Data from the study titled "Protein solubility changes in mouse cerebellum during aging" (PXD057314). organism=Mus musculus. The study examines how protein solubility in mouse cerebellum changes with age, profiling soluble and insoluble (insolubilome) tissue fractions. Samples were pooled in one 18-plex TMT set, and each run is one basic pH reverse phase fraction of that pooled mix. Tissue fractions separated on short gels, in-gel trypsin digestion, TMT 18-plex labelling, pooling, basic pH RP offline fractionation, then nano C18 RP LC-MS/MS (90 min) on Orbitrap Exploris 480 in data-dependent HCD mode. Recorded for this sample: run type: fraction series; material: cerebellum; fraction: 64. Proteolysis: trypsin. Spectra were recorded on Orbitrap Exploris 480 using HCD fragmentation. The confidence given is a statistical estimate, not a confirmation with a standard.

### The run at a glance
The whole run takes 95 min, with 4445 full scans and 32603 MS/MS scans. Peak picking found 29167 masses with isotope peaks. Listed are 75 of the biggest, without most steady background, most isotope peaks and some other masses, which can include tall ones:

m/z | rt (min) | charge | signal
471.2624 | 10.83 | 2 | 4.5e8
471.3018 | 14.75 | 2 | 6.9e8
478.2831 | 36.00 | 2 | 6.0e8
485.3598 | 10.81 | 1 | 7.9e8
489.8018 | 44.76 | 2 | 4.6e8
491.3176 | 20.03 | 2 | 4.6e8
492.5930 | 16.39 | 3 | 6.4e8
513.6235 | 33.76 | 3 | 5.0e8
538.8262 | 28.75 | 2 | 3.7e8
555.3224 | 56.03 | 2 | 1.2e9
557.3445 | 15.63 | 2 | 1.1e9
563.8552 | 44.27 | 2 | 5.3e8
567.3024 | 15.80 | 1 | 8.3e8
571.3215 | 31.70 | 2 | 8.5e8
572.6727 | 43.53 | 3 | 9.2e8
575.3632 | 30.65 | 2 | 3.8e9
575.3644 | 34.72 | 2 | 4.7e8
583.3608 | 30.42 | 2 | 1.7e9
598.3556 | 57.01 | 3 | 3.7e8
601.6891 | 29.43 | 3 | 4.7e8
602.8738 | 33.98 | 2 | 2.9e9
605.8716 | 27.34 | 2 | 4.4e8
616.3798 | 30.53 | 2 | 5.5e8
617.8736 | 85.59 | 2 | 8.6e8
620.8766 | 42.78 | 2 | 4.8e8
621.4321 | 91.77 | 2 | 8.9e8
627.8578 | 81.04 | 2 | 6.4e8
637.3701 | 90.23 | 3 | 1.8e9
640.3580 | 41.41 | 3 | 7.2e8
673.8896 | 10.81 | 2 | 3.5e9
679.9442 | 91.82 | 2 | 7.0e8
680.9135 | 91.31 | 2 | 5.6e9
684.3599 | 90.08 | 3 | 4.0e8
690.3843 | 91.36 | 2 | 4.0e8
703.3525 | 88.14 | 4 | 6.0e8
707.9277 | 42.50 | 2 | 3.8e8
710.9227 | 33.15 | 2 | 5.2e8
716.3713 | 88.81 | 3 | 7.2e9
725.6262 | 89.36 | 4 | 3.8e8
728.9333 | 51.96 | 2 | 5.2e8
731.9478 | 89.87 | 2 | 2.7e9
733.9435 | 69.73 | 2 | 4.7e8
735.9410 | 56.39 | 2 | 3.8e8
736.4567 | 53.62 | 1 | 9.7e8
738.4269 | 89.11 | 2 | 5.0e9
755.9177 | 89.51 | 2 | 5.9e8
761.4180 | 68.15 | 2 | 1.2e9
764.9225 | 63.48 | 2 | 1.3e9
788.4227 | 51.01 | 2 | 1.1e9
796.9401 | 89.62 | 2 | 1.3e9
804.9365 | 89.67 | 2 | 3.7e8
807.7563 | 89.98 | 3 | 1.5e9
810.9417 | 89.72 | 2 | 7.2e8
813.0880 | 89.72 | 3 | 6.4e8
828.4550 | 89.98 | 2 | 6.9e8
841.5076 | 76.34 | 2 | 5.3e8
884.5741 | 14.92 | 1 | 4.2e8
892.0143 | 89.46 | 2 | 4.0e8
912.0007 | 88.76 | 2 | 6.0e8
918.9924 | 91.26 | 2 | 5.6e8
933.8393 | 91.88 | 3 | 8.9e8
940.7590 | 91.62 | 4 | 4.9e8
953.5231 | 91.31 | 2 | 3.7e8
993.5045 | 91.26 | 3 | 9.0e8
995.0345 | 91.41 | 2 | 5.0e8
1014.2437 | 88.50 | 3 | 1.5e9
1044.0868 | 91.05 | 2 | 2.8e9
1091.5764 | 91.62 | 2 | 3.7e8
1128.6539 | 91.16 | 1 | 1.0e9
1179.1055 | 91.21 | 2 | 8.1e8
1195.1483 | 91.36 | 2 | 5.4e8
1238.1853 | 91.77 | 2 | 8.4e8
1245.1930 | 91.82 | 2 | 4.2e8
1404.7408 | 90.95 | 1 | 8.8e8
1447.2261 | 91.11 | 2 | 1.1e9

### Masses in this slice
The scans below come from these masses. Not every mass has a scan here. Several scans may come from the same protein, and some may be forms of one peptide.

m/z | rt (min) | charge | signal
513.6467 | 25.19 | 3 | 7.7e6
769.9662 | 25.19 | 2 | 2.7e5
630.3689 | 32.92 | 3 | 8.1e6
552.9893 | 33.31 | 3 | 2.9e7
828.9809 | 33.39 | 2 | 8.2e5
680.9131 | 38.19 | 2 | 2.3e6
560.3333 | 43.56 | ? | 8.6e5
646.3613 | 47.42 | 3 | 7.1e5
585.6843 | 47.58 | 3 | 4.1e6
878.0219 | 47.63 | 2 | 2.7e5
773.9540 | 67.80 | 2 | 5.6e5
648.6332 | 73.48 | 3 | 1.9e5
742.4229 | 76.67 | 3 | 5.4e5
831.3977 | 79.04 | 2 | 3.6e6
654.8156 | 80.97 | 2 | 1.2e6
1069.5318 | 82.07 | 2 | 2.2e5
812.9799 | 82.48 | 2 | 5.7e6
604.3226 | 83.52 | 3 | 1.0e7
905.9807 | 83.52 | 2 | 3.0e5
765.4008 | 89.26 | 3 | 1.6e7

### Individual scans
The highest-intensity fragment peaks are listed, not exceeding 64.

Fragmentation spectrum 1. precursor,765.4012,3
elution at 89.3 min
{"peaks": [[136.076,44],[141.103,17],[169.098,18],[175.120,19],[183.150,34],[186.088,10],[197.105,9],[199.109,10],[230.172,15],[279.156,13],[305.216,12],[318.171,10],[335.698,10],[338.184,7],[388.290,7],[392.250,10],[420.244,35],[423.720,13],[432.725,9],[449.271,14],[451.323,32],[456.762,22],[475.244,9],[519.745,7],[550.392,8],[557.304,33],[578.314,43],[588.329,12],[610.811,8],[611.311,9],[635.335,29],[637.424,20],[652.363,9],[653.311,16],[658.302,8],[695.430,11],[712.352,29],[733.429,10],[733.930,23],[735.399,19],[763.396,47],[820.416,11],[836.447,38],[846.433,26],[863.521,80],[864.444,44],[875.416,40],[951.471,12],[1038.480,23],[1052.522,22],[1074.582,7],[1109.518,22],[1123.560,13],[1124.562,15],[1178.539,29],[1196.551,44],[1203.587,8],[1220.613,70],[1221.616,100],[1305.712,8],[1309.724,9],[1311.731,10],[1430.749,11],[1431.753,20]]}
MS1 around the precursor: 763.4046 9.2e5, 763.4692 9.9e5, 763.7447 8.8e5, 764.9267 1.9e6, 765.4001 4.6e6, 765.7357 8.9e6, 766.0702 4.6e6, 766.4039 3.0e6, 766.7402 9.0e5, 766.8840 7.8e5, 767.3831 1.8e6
Candidates:
- [TMTpro]-SGEGQTPIPATDTFLHYR (0.99)
What each peak is: y1 = 175.120 | y2 = 338.184 | y3 = 475.244 | y4 = 588.329 | y5 = 735.399 | y6 = 836.447 | y7 = 951.471 | y8 = 1052.522 | y9 = 1123.560 | y10 = 1220.613 | y10++ = 610.811 | y12 = 1430.749 | b1 = 392.250 | b2 = 449.271 | b3 = 578.314 | b4 = 635.335 | b5 = 763.396 | b6 = 864.444 | b8 = 1074.582 | y10-NH3 = 1203.587 | b6-H2O = 846.433 | imm. Y = 136.076 | whole tag = 305.216 | y10++ 13C = 611.311 | y9 13C = 1124.562 | y10 13C = 1221.616

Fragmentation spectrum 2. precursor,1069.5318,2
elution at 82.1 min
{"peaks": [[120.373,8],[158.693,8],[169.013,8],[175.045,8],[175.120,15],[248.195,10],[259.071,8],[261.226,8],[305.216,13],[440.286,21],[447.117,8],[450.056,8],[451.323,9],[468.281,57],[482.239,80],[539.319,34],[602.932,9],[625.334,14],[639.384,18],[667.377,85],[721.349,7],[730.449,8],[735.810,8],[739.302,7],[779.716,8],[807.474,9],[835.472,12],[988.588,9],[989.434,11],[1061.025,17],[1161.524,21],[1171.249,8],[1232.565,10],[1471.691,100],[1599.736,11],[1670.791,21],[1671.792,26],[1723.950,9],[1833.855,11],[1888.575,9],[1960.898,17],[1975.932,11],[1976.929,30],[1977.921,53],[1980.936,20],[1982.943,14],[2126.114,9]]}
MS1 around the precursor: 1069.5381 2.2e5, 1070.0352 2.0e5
Candidates:
- [TMTpro]-YAQPAAATAAAYSDSYGR (0.99)
What each peak is: y1 = 175.120 | y4 = 482.239 | y9 = 989.434 | y11 = 1161.524 | y12 = 1232.565 | y15 = 1471.691 | y16 = 1599.736 | y17 = 1670.791 | b1 = 468.281 | b2 = 539.319 | b3 = 667.377 | b5 = 835.472 | a1 = 440.286 | a3 = 639.384 | a5 = 807.474 | parent-NH3++ = 1061.025 | whole tag = 305.216 | y17 13C = 1671.792

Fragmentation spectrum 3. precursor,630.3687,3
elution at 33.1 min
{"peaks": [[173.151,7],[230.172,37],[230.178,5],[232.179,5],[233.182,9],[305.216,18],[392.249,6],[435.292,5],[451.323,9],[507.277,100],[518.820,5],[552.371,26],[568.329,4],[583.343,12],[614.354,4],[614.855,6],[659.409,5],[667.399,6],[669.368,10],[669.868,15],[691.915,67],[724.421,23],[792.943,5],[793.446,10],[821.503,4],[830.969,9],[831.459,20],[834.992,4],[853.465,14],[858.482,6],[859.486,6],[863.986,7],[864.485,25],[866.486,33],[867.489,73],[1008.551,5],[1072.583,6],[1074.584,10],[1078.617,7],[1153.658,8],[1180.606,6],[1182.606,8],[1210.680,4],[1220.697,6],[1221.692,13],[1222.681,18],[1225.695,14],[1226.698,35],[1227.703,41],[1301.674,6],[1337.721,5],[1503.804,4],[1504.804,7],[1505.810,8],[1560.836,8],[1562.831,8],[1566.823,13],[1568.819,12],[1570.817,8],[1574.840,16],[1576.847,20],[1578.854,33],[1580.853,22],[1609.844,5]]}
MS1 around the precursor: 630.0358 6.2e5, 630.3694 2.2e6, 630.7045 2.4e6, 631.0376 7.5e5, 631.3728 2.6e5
Candidates:
- [TMTpro]-SDPK[TMTpro]EGDTK[TMTpro] (0.99)
What each peak is: y1 = 451.323 | y2 = 552.371 | y3 = 667.399 | y4 = 724.421 | y5 = 853.465 | y7++ = 691.915 | b1 = 392.249 | b2 = 507.277 | b4++ = 518.820 | b5++ = 583.343 | b7 = 1337.721 | b7++ = 669.368 | internal PK[TMTpro]E = 659.409 | internal PK[TMTpro]EGD = 831.459 | whole tag = 305.216 | b7++ 13C = 669.868

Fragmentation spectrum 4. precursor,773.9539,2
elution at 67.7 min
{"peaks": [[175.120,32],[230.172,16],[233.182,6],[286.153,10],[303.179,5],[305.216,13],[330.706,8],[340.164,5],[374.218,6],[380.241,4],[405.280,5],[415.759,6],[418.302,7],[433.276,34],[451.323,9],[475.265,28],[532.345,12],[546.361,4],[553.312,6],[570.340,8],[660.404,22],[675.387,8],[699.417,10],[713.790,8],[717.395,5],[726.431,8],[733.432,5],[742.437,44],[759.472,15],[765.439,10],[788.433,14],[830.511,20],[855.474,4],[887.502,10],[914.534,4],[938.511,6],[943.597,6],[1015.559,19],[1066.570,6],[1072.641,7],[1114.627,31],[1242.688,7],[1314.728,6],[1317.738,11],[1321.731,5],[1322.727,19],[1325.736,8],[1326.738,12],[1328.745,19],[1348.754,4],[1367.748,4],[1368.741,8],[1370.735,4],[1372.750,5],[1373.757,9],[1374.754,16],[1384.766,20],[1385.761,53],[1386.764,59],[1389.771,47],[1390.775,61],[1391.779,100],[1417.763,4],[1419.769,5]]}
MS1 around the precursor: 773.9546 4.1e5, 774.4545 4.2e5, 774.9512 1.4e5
Candidates:
- [TMTpro]-QVQVALETAQR (0.99)
What each peak is: y1 = 175.120 | y2 = 303.179 | y3 = 374.218 | y4 = 475.265 | y6 = 717.395 | y7 = 788.433 | y8 = 887.502 | y9 = 1015.559 | y10 = 1114.627 | b1 = 433.276 | b2 = 532.345 | b3 = 660.404 | b4 = 759.472 | b5 = 830.511 | b6 = 943.597 | b7 = 1072.641 | y2-NH3 = 286.153 | a1 = 405.280 | parent-NH3++ = 765.439 | whole tag = 305.216

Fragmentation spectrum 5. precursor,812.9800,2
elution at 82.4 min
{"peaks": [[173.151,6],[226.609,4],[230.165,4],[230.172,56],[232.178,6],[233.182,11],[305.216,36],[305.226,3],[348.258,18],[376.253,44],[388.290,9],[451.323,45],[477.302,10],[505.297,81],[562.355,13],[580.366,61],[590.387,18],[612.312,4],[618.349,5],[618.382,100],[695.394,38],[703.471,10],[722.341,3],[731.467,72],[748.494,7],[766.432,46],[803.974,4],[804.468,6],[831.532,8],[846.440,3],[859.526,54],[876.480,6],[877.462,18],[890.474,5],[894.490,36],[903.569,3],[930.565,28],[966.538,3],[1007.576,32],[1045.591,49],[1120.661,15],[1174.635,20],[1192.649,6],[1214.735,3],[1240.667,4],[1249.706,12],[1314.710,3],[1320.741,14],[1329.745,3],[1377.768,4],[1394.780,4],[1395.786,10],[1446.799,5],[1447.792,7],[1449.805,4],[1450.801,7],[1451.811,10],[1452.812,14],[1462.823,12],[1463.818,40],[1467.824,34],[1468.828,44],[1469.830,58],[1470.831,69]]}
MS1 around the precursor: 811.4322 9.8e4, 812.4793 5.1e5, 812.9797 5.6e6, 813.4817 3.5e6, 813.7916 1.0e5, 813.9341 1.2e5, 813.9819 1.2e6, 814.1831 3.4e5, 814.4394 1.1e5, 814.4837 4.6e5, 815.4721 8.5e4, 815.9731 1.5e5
Candidates:
- [TMTpro]-AELLQADEK[TMTpro] (0.99)
What each peak is: y1 = 451.323 | y2 = 580.366 | y3 = 695.394 | y4 = 766.432 | y5 = 894.490 | y6 = 1007.576 | y7 = 1120.661 | y8 = 1249.706 | b1 = 376.253 | b2 = 505.297 | b3 = 618.382 | b4 = 731.467 | b5 = 859.526 | b6 = 930.565 | b7 = 1045.591 | b8 = 1174.635 | y2-H2O = 562.355 | y5-H2O = 876.480 | y5-NH3 = 877.462 | a1 = 348.258 | a2 = 477.302 | a3 = 590.387 | a4 = 703.471 | a5 = 831.532 | parent-H2O++ = 803.974 | parent-NH3++ = 804.468 | whole tag = 305.216

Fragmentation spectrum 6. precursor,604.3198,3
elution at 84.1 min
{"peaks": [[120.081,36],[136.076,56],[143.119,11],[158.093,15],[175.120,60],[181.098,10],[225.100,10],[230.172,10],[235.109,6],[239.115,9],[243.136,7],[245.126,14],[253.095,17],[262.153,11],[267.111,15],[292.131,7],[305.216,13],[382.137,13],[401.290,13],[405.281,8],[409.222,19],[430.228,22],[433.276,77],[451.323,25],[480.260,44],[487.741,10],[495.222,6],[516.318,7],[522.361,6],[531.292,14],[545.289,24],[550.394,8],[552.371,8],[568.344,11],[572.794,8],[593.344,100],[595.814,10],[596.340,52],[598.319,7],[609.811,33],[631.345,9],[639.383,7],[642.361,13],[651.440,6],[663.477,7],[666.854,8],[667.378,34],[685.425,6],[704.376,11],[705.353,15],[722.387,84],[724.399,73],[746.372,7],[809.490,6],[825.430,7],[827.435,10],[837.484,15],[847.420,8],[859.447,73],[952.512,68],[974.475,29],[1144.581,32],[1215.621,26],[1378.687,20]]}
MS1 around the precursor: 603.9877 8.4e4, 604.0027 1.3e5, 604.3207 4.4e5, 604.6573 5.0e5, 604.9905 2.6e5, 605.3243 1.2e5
Candidates:
- [TMTpro]-QYAGLDHELAFSR (0.99)
What each peak is: y1 = 175.120 | y2 = 262.153 | y3 = 409.222 | y4 = 480.260 | y5 = 593.344 | y6 = 722.387 | y7 = 859.447 | y7++ = 430.228 | y8 = 974.475 | y8++ = 487.741 | y10 = 1144.581 | y10++ = 572.794 | y11 = 1215.621 | y12 = 1378.687 | b1 = 433.276 | b2 = 596.340 | b3 = 667.378 | b4 = 724.399 | b5 = 837.484 | b6 = 952.512 | b7++ = 545.289 | b8++ = 609.811 | y1-NH3 = 158.093 | y2-NH3 = 245.126 | y6-H2O = 704.376 | a1 = 405.281 | a2 = 568.344 | a3 = 639.383 | a5 = 809.490 | parent-H2O+++ = 598.319 | internal DH-CO = 225.100 | internal YA = 235.109 | internal HE-CO = 239.115 | internal EL = 243.136 | internal DH = 253.095 | internal HE = 267.111 | internal YAG = 292.131 | internal DHE = 382.137 | internal LDHE = 495.222 | imm. F = 120.081 | imm. Y = 136.076 | whole tag = 305.216

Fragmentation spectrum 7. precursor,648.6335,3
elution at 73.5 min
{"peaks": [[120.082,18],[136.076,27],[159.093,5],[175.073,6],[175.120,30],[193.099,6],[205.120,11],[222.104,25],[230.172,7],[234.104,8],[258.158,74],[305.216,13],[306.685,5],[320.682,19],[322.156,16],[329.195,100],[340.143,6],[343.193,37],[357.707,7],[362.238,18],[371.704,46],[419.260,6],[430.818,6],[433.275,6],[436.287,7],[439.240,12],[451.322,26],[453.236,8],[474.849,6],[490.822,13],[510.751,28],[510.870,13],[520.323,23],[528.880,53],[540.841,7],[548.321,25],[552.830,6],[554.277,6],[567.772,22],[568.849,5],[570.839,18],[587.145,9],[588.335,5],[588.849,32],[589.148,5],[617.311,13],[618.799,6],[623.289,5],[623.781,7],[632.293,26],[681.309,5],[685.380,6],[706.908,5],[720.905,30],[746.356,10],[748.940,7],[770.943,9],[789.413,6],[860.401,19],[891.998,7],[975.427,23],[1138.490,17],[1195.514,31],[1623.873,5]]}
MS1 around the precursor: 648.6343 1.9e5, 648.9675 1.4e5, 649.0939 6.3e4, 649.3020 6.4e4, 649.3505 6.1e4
Candidates:
- [TMTpro]-GWHGYDNELMDM[Oxidation]R (0.98)
What each peak is: y1 = 175.120 | y2 = 322.156 | y5 = 681.309 | b1 = 362.238 | b2 = 548.321 | b3 = 685.380 | b3++ = 343.193 | b4++ = 371.704 | b5++ = 453.236 | b6++ = 510.751 | b7++ = 567.772 | b8++ = 632.293 | y2-CH4SO = 258.158 | y5-CH4SO = 617.311 | y6-CH4SO = 746.356 | y7-CH4SO = 860.401 | y8-CH4SO = 975.427 | y9-CH4SO = 1138.490 | y10-CH4SO = 1195.514 | b8-H2O++ = 623.289 | b8-NH3++ = 623.781 | a2 = 520.323 | imm. Y = 136.076 | imm. W = 159.093 | whole tag = 305.216

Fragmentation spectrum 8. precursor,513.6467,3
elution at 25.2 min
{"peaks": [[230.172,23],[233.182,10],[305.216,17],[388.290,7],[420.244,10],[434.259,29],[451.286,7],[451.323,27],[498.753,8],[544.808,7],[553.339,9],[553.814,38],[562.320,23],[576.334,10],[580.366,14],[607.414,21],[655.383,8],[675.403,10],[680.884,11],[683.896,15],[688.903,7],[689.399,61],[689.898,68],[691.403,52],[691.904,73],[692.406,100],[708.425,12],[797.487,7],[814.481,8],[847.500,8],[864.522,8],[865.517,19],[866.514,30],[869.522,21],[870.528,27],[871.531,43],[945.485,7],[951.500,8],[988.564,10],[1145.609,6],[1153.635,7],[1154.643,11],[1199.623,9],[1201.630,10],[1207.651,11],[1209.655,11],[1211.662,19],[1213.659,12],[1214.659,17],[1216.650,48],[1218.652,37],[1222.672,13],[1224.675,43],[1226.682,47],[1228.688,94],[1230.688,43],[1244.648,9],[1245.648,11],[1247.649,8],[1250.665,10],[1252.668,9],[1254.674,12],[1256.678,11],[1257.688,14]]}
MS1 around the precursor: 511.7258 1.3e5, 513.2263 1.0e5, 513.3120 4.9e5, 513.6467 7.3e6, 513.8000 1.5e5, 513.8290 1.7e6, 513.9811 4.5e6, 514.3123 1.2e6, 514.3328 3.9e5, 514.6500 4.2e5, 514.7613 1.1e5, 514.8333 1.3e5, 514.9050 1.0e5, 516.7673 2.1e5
Candidates:
- [TMTpro]-EQLRQEK[TMTpro] (0.90)
What each peak is: y1 = 451.323 | y2 = 580.366 | y3 = 708.425 | y4 = 864.522 | y6++ = 553.339 | b1 = 434.259 | b2 = 562.320 | b3 = 675.403 | b6++ = 544.808 | y3-NH3 = 691.403 | y4-NH3 = 847.500 | b4-NH3 = 814.481 | whole tag = 305.216

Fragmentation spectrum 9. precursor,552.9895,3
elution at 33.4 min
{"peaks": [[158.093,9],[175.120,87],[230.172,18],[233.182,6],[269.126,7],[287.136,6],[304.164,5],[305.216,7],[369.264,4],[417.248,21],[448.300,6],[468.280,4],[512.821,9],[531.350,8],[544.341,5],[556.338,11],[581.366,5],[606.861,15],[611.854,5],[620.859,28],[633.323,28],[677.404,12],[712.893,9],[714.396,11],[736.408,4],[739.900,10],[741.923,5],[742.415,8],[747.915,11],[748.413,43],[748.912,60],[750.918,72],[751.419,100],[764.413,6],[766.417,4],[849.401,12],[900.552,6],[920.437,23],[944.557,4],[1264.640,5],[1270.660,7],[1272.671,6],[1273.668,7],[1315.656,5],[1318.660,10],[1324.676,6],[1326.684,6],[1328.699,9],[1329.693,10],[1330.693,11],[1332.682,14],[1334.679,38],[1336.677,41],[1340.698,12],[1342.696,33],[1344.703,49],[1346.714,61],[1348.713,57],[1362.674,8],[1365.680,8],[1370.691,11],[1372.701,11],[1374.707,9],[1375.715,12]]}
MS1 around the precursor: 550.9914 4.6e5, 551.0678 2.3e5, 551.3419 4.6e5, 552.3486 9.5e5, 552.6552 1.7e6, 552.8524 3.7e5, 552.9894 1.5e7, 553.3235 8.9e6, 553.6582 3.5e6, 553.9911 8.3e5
Candidates:
- [TMTpro]-K[TMTpro]ASESELER (0.99)
What each peak is: y1 = 175.120 | y2 = 304.164 | y3 = 417.248 | y5 = 633.323 | y7 = 849.401 | y8 = 920.437 | b1++ = 369.264 | b3++ = 448.300 | b4++ = 512.821 | b5++ = 556.338 | b6++ = 620.859 | b7++ = 677.404 | b8++ = 741.923 | y1-NH3 = 158.093 | y2-NH3 = 287.136 | b6-H2O++ = 611.854 | whole tag = 305.216

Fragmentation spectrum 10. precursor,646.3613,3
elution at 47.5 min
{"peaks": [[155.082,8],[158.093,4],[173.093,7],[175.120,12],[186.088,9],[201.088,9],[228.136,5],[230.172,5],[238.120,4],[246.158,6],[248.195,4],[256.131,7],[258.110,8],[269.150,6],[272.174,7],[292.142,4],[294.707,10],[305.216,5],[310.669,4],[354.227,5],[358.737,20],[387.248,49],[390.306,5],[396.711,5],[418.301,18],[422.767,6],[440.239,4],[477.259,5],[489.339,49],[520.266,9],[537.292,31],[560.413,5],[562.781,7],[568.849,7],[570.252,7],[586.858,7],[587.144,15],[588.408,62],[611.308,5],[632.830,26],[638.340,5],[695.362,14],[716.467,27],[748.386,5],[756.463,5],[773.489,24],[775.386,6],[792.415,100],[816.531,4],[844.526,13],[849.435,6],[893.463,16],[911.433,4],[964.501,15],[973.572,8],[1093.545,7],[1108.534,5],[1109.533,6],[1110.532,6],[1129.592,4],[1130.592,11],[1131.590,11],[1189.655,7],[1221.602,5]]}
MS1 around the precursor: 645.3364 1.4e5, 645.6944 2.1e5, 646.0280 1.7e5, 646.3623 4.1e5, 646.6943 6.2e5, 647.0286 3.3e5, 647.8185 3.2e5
Candidates:
- [TMTpro]-IAVQGAEATPGTPGHAR (0.99)
What each peak is: y1 = 175.120 | y2 = 246.158 | y4 = 440.239 | y5 = 537.292 | y5++ = 269.150 | y6 = 638.340 | y7 = 695.362 | y8 = 792.415 | y8++ = 396.711 | y9 = 893.463 | y10 = 964.501 | y11 = 1093.545 | y13 = 1221.602 | y13++ = 611.308 | b1 = 418.301 | b2 = 489.339 | b3 = 588.408 | b4 = 716.467 | b5 = 773.489 | b6 = 844.526 | b7 = 973.572 | y1-NH3 = 158.093 | y5-NH3 = 520.266 | y6-H2O++ = 310.669 | y8-NH3 = 775.386 | b5-NH3 = 756.463 | a1 = 390.306 | a3 = 560.413 | a6 = 816.531 | internal PG = 155.082 | internal AT = 173.093 | internal QG = 186.088 | internal AE = 201.088 | internal VQ = 228.136 | internal TPG-H2O = 238.120 | internal TPG = 256.131 | internal GAE = 258.110 | internal PGH = 292.142 | whole tag = 305.216

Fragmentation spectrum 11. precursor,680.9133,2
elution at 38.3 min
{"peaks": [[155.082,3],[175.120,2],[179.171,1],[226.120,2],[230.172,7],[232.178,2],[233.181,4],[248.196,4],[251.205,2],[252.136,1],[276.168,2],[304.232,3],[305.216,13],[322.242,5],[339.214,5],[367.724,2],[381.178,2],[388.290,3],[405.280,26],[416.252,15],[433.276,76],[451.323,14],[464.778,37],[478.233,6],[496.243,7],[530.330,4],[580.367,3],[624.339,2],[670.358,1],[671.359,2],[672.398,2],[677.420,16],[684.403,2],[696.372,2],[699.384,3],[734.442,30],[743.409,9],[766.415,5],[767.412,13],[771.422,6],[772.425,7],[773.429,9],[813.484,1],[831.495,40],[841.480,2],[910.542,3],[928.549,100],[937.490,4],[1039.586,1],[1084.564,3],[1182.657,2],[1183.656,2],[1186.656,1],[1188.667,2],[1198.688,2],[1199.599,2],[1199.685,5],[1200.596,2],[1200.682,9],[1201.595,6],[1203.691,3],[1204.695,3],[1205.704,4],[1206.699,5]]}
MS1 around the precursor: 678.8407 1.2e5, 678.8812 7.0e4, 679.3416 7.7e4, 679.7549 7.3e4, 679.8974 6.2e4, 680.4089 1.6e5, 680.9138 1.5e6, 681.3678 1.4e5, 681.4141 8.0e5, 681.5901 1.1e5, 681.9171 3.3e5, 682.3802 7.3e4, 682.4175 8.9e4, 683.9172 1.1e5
Candidates:
- [TMTpro]-QPPGPEK[TMTpro] (0.99)
What each peak is: y1 = 451.323 | y2 = 580.367 | y3 = 677.420 | y4 = 734.442 | y4++ = 367.724 | y5 = 831.495 | y5++ = 416.252 | y6 = 928.549 | y6++ = 464.778 | b1 = 433.276 | b2 = 530.330 | b4 = 684.403 | y5-H2O = 813.484 | y6-H2O = 910.542 | a1 = 405.280 | parent-NH3++ = 672.398 | internal PG = 155.082 | internal PPG = 252.136 | internal PGPE = 381.178 | internal PPGPE = 478.233 | whole tag = 305.216

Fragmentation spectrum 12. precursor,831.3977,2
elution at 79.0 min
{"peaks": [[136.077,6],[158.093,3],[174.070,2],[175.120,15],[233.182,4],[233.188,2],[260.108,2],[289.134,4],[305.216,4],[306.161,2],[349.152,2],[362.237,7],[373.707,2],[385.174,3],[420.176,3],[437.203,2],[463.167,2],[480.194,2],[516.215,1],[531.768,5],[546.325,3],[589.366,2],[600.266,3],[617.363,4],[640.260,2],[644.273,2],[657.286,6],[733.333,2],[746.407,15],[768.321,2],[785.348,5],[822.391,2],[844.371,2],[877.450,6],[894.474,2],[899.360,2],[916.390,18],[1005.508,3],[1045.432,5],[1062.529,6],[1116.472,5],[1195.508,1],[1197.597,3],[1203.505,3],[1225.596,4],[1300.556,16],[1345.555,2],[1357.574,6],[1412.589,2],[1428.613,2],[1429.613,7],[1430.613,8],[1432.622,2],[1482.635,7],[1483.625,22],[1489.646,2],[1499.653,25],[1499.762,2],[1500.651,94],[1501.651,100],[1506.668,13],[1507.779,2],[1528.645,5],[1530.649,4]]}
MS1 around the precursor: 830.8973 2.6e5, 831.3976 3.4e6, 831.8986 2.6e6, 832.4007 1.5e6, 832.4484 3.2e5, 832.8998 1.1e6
Candidates:
- [TMTpro]-GPSAEMQGYMMR (0.99)
What each peak is: y1 = 175.120 | y2 = 306.161 | y3 = 437.203 | y4 = 600.266 | y5 = 657.286 | y6 = 785.348 | y7 = 916.390 | y8 = 1045.432 | y9 = 1116.472 | y10 = 1203.505 | y11 = 1300.556 | b1 = 362.237 | b3 = 546.325 | b4 = 617.363 | b5 = 746.407 | b6 = 877.450 | b7 = 1005.508 | b8 = 1062.529 | b9 = 1225.596 | y1-NH3 = 158.093 | y2-NH3 = 289.134 | y3-NH3 = 420.176 | y5-NH3 = 640.260 | y6-NH3 = 768.321 | y7-NH3 = 899.360 | a4 = 589.366 | a9 = 1197.597 | parent-H2O++ = 822.391 | internal QGY = 349.152 | internal PSAE = 385.174 | internal MQGY = 480.194 | internal PSAEM = 516.215 | internal PSAEMQ = 644.273 | imm. Y = 136.077 | whole tag = 305.216

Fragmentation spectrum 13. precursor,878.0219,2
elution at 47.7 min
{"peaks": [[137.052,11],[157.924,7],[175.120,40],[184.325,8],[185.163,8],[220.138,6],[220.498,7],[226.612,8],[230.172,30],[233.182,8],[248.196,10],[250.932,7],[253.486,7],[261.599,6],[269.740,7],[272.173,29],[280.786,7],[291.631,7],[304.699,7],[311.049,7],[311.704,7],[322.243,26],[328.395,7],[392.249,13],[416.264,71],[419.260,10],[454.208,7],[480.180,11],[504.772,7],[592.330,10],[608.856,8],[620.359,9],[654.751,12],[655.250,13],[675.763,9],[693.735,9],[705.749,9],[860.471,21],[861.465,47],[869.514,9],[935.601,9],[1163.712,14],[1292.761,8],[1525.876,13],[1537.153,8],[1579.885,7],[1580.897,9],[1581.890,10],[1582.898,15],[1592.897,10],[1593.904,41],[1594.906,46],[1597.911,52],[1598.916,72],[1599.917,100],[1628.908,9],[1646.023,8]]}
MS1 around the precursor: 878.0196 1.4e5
Candidates:
- [TMTpro]-SAEVELQSK[TMTpro]R (0.90)
What each peak is: y1 = 175.120 | y5 = 935.601 | y7 = 1163.712 | y8 = 1292.761 | b1 = 392.249 | b3 = 592.330 | parent-NH3++ = 869.514

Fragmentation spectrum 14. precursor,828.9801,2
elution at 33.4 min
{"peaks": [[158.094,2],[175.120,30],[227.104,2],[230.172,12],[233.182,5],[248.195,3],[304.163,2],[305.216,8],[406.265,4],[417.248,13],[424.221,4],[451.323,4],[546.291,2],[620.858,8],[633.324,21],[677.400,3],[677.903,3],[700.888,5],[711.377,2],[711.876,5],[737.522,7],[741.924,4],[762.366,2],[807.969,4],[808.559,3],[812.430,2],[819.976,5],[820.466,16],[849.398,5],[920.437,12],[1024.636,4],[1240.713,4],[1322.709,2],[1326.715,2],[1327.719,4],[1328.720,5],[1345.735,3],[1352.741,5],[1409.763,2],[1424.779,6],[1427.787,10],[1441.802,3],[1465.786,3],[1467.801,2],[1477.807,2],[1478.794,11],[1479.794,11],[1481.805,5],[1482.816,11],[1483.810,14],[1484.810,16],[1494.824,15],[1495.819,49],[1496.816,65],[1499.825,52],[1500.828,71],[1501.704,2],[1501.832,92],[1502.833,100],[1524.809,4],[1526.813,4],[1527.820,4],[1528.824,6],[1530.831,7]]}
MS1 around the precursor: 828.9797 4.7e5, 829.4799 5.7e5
The same neutral mass as scan 9, in a different charge state and at about the same time. Recurring here: scan 9's b7++, b8++, y1, y2, y3, y5, y7 and y8.
Candidates:
- [TMTpro]-K[TMTpro]ASESELER (0.99)
What each peak is: y1 = 175.120 | y2 = 304.163 | y3 = 417.248 | y4 = 546.291 | y5 = 633.324 | y6 = 762.366 | y7 = 849.398 | y8 = 920.437 | b1 = 737.522 | b2 = 808.559 | b4 = 1024.636 | b6 = 1240.713 | b6++ = 620.858 | b7++ = 677.400 | b8++ = 741.924 | y1-NH3 = 158.094 | parent-H2O++ = 819.976 | parent-NH3++ = 820.466 | whole tag = 305.216 | b7++ 13C = 677.903

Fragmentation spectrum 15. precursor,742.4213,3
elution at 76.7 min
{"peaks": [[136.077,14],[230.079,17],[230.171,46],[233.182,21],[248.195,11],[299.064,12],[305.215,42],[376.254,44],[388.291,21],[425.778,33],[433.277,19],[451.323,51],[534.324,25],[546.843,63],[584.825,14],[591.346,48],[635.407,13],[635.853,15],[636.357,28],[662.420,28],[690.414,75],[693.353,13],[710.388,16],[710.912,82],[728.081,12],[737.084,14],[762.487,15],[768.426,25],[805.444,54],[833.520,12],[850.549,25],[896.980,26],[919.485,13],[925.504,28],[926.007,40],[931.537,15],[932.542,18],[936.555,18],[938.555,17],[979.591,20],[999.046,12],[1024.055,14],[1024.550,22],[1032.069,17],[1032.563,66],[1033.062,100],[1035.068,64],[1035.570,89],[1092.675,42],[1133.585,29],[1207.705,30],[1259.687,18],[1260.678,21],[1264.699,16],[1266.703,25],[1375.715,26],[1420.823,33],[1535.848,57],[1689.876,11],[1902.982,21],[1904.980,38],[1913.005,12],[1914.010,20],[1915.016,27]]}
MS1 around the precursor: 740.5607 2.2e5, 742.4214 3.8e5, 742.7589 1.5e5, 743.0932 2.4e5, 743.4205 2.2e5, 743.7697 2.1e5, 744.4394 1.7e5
Candidates:
- [TMTpro]-AGTGVDNVDLEAATRK[TMTpro] (0.99)
What each peak is: y1 = 451.323 | y5 = 850.549 | y5++ = 425.778 | y6 = 979.591 | y7 = 1092.675 | y7++ = 546.843 | y8 = 1207.705 | y10 = 1420.823 | y10++ = 710.912 | y11 = 1535.848 | y11++ = 768.426 | y15++ = 925.504 | b1 = 376.254 | b2 = 433.277 | b3 = 534.324 | b4 = 591.346 | b5 = 690.414 | b6 = 805.444 | b7 = 919.485 | b9 = 1133.585 | b11 = 1375.715 | y4-NH3 = 762.487 | y5-NH3 = 833.520 | a5 = 662.420 | internal DN = 230.079 | whole tag = 305.215 | y15++ 13C = 926.007

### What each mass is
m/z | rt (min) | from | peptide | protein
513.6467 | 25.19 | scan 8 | [TMTpro]-EQLRQEK[TMTpro] | Plec
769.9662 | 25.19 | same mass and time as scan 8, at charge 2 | [TMTpro]-EQLRQEK[TMTpro] | Plec
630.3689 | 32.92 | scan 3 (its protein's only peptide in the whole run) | [TMTpro]-SDPK[TMTpro]EGDTK[TMTpro] | Adrm1 (rests on one peptide)
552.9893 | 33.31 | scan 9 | [TMTpro]-K[TMTpro]ASESELER | Plec
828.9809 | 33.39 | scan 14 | [TMTpro]-K[TMTpro]ASESELER | Plec
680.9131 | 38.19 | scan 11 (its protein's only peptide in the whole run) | [TMTpro]-QPPGPEK[TMTpro] | Arhgap32 (rests on one peptide)
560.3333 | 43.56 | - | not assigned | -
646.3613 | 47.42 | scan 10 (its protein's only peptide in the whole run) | [TMTpro]-IAVQGAEATPGTPGHAR | Mast3 (rests on one peptide)
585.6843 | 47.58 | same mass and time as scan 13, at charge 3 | [TMTpro]-SAEVELQSK[TMTpro]R | Plec
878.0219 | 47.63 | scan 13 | [TMTpro]-SAEVELQSK[TMTpro]R | Plec
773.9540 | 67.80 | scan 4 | [TMTpro]-QVQVALETAQR | Plec
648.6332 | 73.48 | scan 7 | [TMTpro]-GWHGYDNELMDM[Oxidation]R | Enpp6
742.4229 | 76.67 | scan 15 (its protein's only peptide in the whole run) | [TMTpro]-AGTGVDNVDLEAATRK[TMTpro] | Phgdh (rests on one peptide)
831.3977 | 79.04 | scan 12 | [TMTpro]-GPSAEMQGYMMR | Syngap1
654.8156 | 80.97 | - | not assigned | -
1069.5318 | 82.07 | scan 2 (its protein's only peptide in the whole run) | [TMTpro]-YAQPAAATAAAYSDSYGR | Rbfox3 (rests on one peptide)
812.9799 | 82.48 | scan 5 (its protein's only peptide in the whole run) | [TMTpro]-AELLQADEK[TMTpro] | Slc29a2 (rests on one peptide)
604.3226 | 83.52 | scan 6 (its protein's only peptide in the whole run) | [TMTpro]-QYAGLDHELAFSR | Sigmar1 (rests on one peptide)
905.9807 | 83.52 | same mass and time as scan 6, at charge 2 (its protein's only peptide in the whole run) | [TMTpro]-QYAGLDHELAFSR | Sigmar1 (rests on one peptide)
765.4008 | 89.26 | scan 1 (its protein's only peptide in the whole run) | [TMTpro]-SGEGQTPIPATDTFLHYR | Rgl3 (rests on one peptide)

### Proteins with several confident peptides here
- Scans 4, 8, 9, 13 and 14: 4 peptides of Plectin (Plec, Q9QXS1). These scans cover residues 1391-1397, 1707-1727 and 2045-2053 of its 4691 residues.